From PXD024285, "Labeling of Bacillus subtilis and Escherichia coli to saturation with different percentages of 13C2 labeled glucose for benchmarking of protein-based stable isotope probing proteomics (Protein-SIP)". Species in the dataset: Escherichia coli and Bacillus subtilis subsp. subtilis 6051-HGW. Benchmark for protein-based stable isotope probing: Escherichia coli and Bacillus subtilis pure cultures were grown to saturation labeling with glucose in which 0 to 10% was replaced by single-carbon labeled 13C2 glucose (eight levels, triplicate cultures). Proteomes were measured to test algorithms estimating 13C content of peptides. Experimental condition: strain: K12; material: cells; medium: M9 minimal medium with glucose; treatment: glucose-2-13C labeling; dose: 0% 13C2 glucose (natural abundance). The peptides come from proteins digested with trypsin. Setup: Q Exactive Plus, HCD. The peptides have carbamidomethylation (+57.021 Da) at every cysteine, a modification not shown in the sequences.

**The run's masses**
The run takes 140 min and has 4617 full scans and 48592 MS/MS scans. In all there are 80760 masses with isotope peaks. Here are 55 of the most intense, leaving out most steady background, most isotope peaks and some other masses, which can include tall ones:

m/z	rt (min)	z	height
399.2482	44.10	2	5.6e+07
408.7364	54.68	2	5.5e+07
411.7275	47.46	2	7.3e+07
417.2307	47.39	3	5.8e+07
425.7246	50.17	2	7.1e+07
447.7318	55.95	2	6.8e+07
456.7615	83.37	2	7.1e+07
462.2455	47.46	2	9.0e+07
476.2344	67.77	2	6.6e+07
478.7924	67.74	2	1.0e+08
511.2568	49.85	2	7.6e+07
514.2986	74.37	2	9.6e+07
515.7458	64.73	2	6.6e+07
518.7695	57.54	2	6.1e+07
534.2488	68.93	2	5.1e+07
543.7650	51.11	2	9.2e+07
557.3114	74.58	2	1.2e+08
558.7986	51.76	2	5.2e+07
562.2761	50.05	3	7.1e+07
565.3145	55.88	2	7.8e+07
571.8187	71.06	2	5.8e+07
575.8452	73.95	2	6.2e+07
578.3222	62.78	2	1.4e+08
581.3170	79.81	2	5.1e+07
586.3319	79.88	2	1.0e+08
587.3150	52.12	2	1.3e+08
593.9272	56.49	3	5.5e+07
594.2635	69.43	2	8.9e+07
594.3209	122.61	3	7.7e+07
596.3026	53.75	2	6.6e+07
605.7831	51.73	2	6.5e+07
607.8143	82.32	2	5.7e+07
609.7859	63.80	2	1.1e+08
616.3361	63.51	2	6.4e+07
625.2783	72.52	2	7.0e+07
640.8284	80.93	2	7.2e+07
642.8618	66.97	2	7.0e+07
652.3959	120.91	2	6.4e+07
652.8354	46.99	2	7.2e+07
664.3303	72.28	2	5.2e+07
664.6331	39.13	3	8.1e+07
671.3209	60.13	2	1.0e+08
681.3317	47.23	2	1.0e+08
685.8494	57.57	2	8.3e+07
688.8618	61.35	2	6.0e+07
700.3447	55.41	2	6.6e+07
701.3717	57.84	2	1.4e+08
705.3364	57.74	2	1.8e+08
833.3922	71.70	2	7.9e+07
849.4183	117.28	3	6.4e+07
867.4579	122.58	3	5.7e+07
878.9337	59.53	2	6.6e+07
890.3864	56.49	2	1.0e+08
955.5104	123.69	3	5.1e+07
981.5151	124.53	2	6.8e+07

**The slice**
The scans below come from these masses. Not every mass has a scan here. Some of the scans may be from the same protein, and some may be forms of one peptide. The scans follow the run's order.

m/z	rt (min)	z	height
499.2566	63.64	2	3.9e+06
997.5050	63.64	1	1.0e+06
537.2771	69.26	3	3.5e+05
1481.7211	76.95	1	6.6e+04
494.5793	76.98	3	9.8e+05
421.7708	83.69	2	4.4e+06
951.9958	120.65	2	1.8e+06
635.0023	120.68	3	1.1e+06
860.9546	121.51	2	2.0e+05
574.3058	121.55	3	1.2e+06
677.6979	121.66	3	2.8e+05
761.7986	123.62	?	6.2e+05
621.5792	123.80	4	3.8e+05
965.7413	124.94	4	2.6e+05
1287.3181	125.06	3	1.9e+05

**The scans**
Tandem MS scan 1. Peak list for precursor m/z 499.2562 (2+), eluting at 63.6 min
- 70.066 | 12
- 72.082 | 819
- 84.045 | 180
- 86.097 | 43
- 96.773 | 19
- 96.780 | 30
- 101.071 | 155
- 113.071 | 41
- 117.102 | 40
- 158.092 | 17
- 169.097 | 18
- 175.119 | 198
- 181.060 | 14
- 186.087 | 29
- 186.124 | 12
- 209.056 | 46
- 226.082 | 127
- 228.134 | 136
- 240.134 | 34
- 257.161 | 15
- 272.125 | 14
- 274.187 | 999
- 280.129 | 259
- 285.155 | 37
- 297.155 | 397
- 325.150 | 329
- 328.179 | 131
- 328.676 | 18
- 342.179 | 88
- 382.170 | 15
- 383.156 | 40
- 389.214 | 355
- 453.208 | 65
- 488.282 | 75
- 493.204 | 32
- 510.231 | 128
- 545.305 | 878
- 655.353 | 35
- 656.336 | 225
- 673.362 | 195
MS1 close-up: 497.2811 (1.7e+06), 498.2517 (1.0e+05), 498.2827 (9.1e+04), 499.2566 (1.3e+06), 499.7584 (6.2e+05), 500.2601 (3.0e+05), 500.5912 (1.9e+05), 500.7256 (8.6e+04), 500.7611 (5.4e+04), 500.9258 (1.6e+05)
Matched peaks: 72.08 imm V, 84.05 a1, 101.07 imm Q, 158.09 y1-NH3, 175.12 y1, 186.09 internal-QG, 209.06 b2-NH3, 226.08 b2, 228.13 internal-VQ, 257.16 y2-NH3, 272.13 internal-GVD, 274.19 y2, 285.16 internal-VQG, 297.16 a3, 325.15 b3, 328.18 y6-H2O 2+, 328.68 y6-NH3 2+, 342.18 internal-NVQ, 389.21 y3, 453.21 b4, 488.28 y4, 493.20 b5-NH3, 510.23 b5, 545.31 y5, 655.35 y6-H2O, 656.34 y6-NH3, 673.36 y6
Rank 1: (-17.03)-QNVQGVDVR [0.99]
From: L-cystine-binding protein TcyJ (tcyJ, P0AEM9)

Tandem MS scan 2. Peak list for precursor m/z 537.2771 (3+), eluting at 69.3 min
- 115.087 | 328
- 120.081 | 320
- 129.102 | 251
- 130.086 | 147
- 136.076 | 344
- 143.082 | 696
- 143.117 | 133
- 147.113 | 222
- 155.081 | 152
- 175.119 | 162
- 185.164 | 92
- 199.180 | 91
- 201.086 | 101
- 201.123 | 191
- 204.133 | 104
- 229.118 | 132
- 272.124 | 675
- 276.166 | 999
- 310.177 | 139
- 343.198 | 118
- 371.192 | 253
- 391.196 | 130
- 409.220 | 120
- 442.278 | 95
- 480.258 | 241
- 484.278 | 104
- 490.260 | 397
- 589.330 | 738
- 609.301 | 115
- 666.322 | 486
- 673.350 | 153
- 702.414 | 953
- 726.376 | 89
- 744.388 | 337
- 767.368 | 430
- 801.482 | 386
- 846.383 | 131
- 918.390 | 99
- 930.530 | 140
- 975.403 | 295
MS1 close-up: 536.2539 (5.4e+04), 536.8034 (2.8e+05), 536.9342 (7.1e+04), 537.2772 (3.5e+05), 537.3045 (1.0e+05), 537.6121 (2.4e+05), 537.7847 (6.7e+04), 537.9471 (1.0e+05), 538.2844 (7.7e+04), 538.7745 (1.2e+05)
Matched peaks: 120.08 imm F, 175.12 y1, 272.12 b5-NH3 2+, 409.22 y3, 480.26 y4, 609.30 y5, 666.32 y6, 673.35 b6, 726.38 b7-H2O, 744.39 b7, 767.37 y7
Rank 1: KTNDTLAVTGEAFSR [0.99]
From: L-cystine-binding protein TcyJ (tcyJ, P0AEM9)
Probably mixed in: AAEVLVVDTR, charge 2, m/z 536.80; its peaks: 143.08 b2, 276.17 y2, 371.19 b4, 391.20 y3, 484.28 b5, 490.26 y4, 589.33 y5, 702.41 y6, 801.48 y7, 930.53 y8

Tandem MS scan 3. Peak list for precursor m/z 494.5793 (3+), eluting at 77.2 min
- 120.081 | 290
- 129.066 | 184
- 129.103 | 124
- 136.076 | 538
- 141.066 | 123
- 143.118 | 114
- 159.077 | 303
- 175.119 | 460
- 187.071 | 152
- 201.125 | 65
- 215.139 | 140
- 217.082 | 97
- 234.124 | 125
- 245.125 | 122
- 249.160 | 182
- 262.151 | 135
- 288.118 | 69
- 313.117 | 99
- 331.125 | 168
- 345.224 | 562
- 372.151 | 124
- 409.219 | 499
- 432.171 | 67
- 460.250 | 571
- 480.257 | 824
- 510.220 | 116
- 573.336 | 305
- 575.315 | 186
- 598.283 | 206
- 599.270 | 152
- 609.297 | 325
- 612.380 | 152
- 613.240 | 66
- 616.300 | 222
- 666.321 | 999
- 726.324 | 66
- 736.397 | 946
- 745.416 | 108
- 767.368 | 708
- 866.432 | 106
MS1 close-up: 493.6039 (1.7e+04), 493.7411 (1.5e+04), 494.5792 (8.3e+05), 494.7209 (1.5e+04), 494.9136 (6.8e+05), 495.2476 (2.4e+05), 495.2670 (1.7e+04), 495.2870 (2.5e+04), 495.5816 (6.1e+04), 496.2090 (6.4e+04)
Relative to scan 2, the neutral mass is about 128.09 Da lighter. Shared peaks include scan 2's y1, y3, y4, y5, y6 and y7.
Matched peaks: 120.08 imm F, 141.07 internal-TG-H2O, 159.08 internal-TG, 175.12 y1, 187.07 internal-GE, 201.13 internal-VT, 215.14 internal-TL, 217.08 internal-DT, 245.13 y2-NH3, 262.15 y2, 288.12 internal-TGE, 313.12 b3-H2O, 331.13 b3, 409.22 y3, 432.17 b4, 480.26 y4, 598.28 b6-H2O, 599.27 b6-NH3, 609.30 y5, 666.32 y6, 767.37 y7, 866.43 y8
Rank 1: TNDTLAVTGEAFSR [0.99]
From: L-cystine-binding protein TcyJ (tcyJ, P0AEM9)
Probably mixed in: GADTSNSIYIDGIR, charge 3, m/z 494.58; its peaks: 129.07 b2, 345.22 y3, 460.25 y4, 573.34 y5, 736.40 y6

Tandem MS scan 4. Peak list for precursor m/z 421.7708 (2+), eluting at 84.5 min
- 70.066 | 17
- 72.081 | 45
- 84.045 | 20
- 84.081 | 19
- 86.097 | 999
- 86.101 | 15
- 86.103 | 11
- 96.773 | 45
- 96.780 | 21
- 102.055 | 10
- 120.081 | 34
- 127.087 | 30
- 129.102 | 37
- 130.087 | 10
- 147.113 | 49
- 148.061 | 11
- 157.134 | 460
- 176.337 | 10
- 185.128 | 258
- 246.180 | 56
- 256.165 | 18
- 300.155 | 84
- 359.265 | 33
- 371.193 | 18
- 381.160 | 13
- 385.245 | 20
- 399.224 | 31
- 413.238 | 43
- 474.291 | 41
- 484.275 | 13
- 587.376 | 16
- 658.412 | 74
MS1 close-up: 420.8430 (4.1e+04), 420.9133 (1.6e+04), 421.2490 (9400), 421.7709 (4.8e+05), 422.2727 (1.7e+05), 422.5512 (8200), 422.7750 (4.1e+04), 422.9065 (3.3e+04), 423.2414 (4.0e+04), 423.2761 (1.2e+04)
Matched peaks: 72.08 imm V, 84.08 imm K-NH3, 86.10 imm L/I, 129.10 y1-H2O, 130.09 y1-NH3, 147.11 y1, 157.13 a2, 185.13 b2, 246.18 y2, 256.17 b3, 300.16 internal-ALD, 359.27 y3, 371.19 internal-AALD, 413.24 internal-ALDL, 474.29 y4, 484.28 b5, 587.38 y5, 658.41 y6
Rank 1: LAALDLVK [0.99]
From: L-cystine-binding protein TcyJ (tcyJ, P0AEM9)

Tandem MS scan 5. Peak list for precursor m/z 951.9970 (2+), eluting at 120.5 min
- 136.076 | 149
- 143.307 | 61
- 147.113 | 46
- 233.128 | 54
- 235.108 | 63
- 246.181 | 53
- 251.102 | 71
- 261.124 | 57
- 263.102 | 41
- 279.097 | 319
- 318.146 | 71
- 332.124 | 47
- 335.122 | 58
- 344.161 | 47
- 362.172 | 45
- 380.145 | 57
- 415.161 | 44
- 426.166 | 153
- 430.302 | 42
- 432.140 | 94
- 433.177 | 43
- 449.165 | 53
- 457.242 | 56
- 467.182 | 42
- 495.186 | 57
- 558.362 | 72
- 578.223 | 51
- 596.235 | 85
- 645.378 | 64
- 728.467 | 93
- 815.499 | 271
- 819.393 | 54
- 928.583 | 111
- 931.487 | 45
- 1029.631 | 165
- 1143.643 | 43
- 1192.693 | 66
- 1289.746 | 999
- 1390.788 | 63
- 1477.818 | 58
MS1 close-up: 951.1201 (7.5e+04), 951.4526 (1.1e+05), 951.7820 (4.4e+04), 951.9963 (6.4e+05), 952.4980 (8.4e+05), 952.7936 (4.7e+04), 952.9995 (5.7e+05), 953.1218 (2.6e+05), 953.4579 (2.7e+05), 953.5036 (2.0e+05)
Matched peaks: 136.08 imm Y, 147.11 y1, 233.13 internal-PY-CO, 235.11 internal-FS, 246.18 y2, 251.10 a2, 261.12 internal-PY, 263.10 internal-DF, 279.10 b2, 344.16 internal-TPY-H2O, 362.17 internal-TPY, 426.17 b3, 430.30 y4, 495.19 b4-H2O, 558.36 y5, 596.24 b5-H2O, 645.38 y12 2+, 728.47 y7, 815.50 y8, 928.58 y9, 1029.63 y10, 1192.69 y11, 1289.75 y12, 1390.79 y13, 1477.82 y14
Rank 1: YDFSTPYTISGIQALVK [0.99]
From: L-cystine-binding protein TcyJ (tcyJ, P0AEM9)

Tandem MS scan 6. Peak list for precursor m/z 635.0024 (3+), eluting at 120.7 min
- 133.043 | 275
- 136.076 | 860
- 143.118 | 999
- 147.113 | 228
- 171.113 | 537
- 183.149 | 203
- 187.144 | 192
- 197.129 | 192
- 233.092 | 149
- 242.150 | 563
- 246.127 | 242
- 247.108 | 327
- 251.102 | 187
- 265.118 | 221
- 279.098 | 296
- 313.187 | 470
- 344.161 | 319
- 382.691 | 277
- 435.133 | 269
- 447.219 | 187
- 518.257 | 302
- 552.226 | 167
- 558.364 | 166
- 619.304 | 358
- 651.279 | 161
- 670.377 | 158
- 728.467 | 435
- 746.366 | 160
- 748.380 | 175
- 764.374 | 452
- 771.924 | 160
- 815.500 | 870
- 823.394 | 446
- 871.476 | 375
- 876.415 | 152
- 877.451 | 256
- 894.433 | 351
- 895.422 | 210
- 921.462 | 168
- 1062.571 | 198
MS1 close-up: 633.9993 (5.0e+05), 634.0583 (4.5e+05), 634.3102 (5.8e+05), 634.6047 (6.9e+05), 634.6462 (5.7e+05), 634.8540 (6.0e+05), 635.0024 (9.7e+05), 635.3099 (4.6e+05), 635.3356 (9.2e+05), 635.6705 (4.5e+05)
Same neutral mass as scan 5, at another charge and at about the same time. Recurring here: scan 5's b2, y1, y5, y7 and y8.
Matched peaks: 136.08 imm Y, 147.11 y1, 251.10 a2, 279.10 b2, 313.19 internal-IQA, 558.36 y5, 728.47 y7, 815.50 y8
Rank 1: YDFSTPYTISGIQALVK [0.90]
From: L-cystine-binding protein TcyJ (tcyJ, P0AEM9)

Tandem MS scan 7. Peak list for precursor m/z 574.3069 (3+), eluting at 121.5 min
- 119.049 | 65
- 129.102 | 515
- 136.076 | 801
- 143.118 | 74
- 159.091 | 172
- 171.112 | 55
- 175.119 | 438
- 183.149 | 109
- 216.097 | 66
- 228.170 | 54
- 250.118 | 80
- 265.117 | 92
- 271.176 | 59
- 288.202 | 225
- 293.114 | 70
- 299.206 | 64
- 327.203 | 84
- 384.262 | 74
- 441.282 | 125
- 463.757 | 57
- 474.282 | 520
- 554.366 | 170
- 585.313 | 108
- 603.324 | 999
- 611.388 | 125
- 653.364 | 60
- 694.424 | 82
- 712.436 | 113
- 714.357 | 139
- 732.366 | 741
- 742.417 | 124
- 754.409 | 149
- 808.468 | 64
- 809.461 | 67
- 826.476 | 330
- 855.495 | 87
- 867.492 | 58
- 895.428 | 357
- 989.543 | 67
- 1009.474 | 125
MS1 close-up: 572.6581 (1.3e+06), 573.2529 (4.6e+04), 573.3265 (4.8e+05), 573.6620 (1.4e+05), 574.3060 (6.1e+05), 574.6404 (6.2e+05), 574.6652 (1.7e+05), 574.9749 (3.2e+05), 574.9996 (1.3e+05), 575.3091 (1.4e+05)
Matched peaks: 136.08 imm Y, 143.12 internal-GL-CO, 159.09 imm W, 171.11 internal-GL, 175.12 y1, 216.10 internal-TN, 228.17 b2, 265.12 internal-YE-CO, 271.18 y2-NH3, 288.20 y2, 293.11 internal-YE, 327.20 internal-GVGL, 384.26 b4, 441.28 b5, 474.28 y3, 554.37 b6, 585.31 y4-H2O, 603.32 y4, 611.39 b7, 694.42 b8-H2O, 712.44 b8, 714.36 y5-H2O, 732.37 y5, 808.47 b9-H2O, 826.48 b9, 895.43 y6, 989.54 b10, 1009.47 y7
Rank 1: KVGVGLGTNYEEWLR [0.99]
From: L-cystine-binding protein TcyJ (tcyJ, P0AEM9)

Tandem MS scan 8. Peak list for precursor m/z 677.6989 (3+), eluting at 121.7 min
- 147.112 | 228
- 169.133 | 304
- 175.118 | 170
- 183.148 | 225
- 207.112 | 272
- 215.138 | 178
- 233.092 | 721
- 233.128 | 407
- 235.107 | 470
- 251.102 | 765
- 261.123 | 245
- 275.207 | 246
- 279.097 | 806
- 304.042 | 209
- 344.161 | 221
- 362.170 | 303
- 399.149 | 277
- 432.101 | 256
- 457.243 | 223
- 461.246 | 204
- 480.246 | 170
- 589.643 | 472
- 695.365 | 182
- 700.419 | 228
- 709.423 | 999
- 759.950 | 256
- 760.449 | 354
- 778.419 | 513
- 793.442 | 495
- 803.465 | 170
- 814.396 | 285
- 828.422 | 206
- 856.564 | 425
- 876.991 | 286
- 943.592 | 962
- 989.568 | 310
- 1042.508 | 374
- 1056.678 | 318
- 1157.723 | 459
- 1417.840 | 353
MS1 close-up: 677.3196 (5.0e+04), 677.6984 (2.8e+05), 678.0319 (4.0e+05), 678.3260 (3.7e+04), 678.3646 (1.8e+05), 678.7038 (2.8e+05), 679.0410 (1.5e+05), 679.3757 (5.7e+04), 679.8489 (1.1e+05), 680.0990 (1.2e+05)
Relative to scan 6, the neutral mass is about 128.09 Da heavier. Recurring here: that scan's b2 and y1. Moved by the same mass: scan 6's y7 to 856.56 (y8 here), y8 to 943.59 (y9 here).
Matched peaks: 147.11 y1, 207.11 internal-FS-CO, 215.14 internal-TI, 233.13 internal-PY-CO, 235.11 internal-FS, 251.10 a2, 261.12 internal-PY, 275.21 y2, 279.10 b2, 344.16 internal-TPY-H2O, 362.17 internal-TPY, 700.42 y13-H2O 2+, 709.42 y13 2+, 759.95 y14 2+, 760.45 y14 2+ isotope, 803.47 y15 2+, 856.56 y8, 876.99 y16 2+, 943.59 y9, 1056.68 y10, 1157.72 y11, 1417.84 y13
Rank 1: YDFSTPYTISGIQALVKK [0.99]
From: L-cystine-binding protein TcyJ (tcyJ, P0AEM9)

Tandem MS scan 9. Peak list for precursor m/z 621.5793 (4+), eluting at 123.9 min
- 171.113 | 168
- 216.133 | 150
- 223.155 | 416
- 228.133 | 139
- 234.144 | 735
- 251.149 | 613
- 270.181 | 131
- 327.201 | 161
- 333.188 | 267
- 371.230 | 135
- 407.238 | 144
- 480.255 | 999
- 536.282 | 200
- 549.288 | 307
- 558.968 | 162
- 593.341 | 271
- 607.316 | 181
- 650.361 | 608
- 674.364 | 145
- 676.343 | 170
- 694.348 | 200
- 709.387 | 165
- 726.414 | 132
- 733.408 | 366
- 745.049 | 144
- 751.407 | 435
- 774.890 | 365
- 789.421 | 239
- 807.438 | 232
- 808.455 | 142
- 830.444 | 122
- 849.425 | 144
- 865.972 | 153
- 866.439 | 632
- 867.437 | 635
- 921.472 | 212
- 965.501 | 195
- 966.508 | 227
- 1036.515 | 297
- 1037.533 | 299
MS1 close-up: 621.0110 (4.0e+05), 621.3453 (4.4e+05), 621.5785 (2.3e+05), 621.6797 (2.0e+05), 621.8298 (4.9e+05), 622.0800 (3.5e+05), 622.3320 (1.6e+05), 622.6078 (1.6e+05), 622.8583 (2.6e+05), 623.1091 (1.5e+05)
Matched peaks: 171.11 internal-LG, 216.13 y2-H2O, 223.16 a2, 234.14 y2, 251.15 b2, 270.18 internal-LGV, 327.20 internal-KPT, 407.24 b4, 536.28 b5, 549.29 y5, 607.32 b6, 676.34 b7-H2O, 694.35 b7, 733.41 y7, 745.05 y21 3+, 774.89 y14 2+, 789.42 b8-H2O, 807.44 b8, 867.44 b16-NH3 2+, 921.47 y9, 965.50 y18-H2O 2+
Rank 1: HLGVEASLKPTKWDGMLASLDSK [0.99]
From: L-cystine-binding protein TcyJ (tcyJ, P0AEM9)

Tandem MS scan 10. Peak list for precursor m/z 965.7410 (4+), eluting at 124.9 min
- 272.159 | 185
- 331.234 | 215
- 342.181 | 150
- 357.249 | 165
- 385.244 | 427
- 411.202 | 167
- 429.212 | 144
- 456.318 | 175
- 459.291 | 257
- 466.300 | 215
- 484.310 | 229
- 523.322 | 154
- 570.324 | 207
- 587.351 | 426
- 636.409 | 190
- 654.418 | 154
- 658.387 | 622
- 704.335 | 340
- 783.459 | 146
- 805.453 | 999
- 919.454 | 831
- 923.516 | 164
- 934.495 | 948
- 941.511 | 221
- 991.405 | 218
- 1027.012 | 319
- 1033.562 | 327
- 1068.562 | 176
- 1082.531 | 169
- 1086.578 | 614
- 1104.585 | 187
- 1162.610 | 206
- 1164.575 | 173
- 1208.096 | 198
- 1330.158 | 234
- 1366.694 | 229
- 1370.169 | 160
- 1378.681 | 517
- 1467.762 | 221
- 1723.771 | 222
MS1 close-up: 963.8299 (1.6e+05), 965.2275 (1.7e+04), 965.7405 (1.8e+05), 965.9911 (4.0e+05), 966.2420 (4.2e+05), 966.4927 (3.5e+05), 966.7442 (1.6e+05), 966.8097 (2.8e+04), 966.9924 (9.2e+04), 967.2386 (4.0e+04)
Matched peaks: 272.16 b3, 331.23 y3, 342.18 internal-PPF, 357.25 a4, 385.24 b4, 429.21 internal-PPFS, 456.32 a5, 459.29 y4, 466.30 b5-H2O, 484.31 b5, 523.32 b6-H2O, 587.35 y5, 636.41 b7-H2O, 654.42 b7, 658.39 y6, 704.34 internal-PPFSFQ, 783.46 b8, 805.45 y7, 919.45 y25 3+, 923.52 b10-H2O, 934.50 y8, 1027.01 y19 2+, 1033.56 y9, 1082.53 y20-NH3 2+, 1086.58 b11-H2O, 1104.59 b11, 1162.61 y10, 1164.58 y21 2+, 1208.10 y22 2+, 1330.16 y24 2+, 1366.69 y12, 1370.17 y25-NH3 2+, 1378.68 y25 2+, 1467.76 y13
Rank 1: GTLLVGLEGTYPPFSFQGDDGKLTGFEVEFAQQLAK [0.99]
From: L-cystine-binding protein TcyJ (tcyJ, P0AEM9)

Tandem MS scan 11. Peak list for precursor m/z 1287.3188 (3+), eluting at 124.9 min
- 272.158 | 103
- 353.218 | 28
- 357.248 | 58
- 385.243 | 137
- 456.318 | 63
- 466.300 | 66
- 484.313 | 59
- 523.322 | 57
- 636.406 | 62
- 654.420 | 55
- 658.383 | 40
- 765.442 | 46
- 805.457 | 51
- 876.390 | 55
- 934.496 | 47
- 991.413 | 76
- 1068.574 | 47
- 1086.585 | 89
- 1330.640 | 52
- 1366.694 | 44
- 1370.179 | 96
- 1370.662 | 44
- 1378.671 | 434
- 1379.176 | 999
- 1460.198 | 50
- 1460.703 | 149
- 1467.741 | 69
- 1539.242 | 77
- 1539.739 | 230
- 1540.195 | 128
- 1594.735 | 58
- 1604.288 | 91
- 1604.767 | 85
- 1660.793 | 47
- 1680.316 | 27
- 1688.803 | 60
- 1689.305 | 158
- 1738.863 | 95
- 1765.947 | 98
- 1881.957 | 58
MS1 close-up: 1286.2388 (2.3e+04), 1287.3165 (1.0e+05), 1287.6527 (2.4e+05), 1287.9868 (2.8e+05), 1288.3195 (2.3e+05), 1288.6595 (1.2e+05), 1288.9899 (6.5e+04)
Same neutral mass as scan 10, in a different charge state and at about the same time. Recurring here: that scan's b5, b7, y6, y7, y8, y12, y13 and y25 2+.
Matched peaks: 272.16 b3, 357.25 a4, 385.24 b4, 456.32 a5, 466.30 b5-H2O, 484.31 b5, 523.32 b6-H2O, 636.41 b7-H2O, 654.42 b7, 658.38 y6, 765.44 b8-H2O, 805.46 y7, 934.50 y8, 1086.59 b11-H2O, 1366.69 y12, 1370.18 y25-NH3 2+, 1378.67 y25 2+, 1379.18 y25 2+ isotope, 1460.20 y26 2+, 1460.70 y26 2+ isotope, 1467.74 y13, 1539.24 y28 2+, 1539.74 y28 2+ isotope, 1594.74 y29-H2O 2+, 1680.32 y31-NH3 2+, 1688.80 y31 2+, 1689.31 y31 2+ isotope, 1765.95 y16
Rank 1: GTLLVGLEGTYPPFSFQGDDGKLTGFEVEFAQQLAK [0.90]
From: L-cystine-binding protein TcyJ (tcyJ, P0AEM9)

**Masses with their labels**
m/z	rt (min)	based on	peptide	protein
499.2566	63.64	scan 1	(-17.03)-QNVQGVDVR	tcyJ
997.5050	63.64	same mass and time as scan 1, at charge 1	(-17.03)-QNVQGVDVR	tcyJ
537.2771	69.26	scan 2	KTNDTLAVTGEAFSR	tcyJ
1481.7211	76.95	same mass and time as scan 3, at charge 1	TNDTLAVTGEAFSR	tcyJ
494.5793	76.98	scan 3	TNDTLAVTGEAFSR	tcyJ
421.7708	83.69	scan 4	LAALDLVK	tcyJ
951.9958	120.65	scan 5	YDFSTPYTISGIQALVK	tcyJ
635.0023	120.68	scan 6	YDFSTPYTISGIQALVK	tcyJ
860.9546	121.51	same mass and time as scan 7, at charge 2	KVGVGLGTNYEEWLR	tcyJ
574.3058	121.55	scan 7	KVGVGLGTNYEEWLR	tcyJ
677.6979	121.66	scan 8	YDFSTPYTISGIQALVKK	tcyJ
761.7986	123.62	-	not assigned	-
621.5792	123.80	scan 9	HLGVEASLKPTKWDGMLASLDSK	tcyJ
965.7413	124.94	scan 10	GTLLVGLEGTYPPFSFQGDDGKLTGFEVEFAQQLAK	tcyJ
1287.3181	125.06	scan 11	GTLLVGLEGTYPPFSFQGDDGKLTGFEVEFAQQLAK	tcyJ

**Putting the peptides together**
- Scans 1, 2, 3, 4, 5, 6, 7, 8, 9, 10 and 11: 9 peptides of L-cystine-binding protein TcyJ (tcyJ, P0AEM9). These scans cover residues 41-99, 118-135, 151-174 and 199-221 of its 266 residues.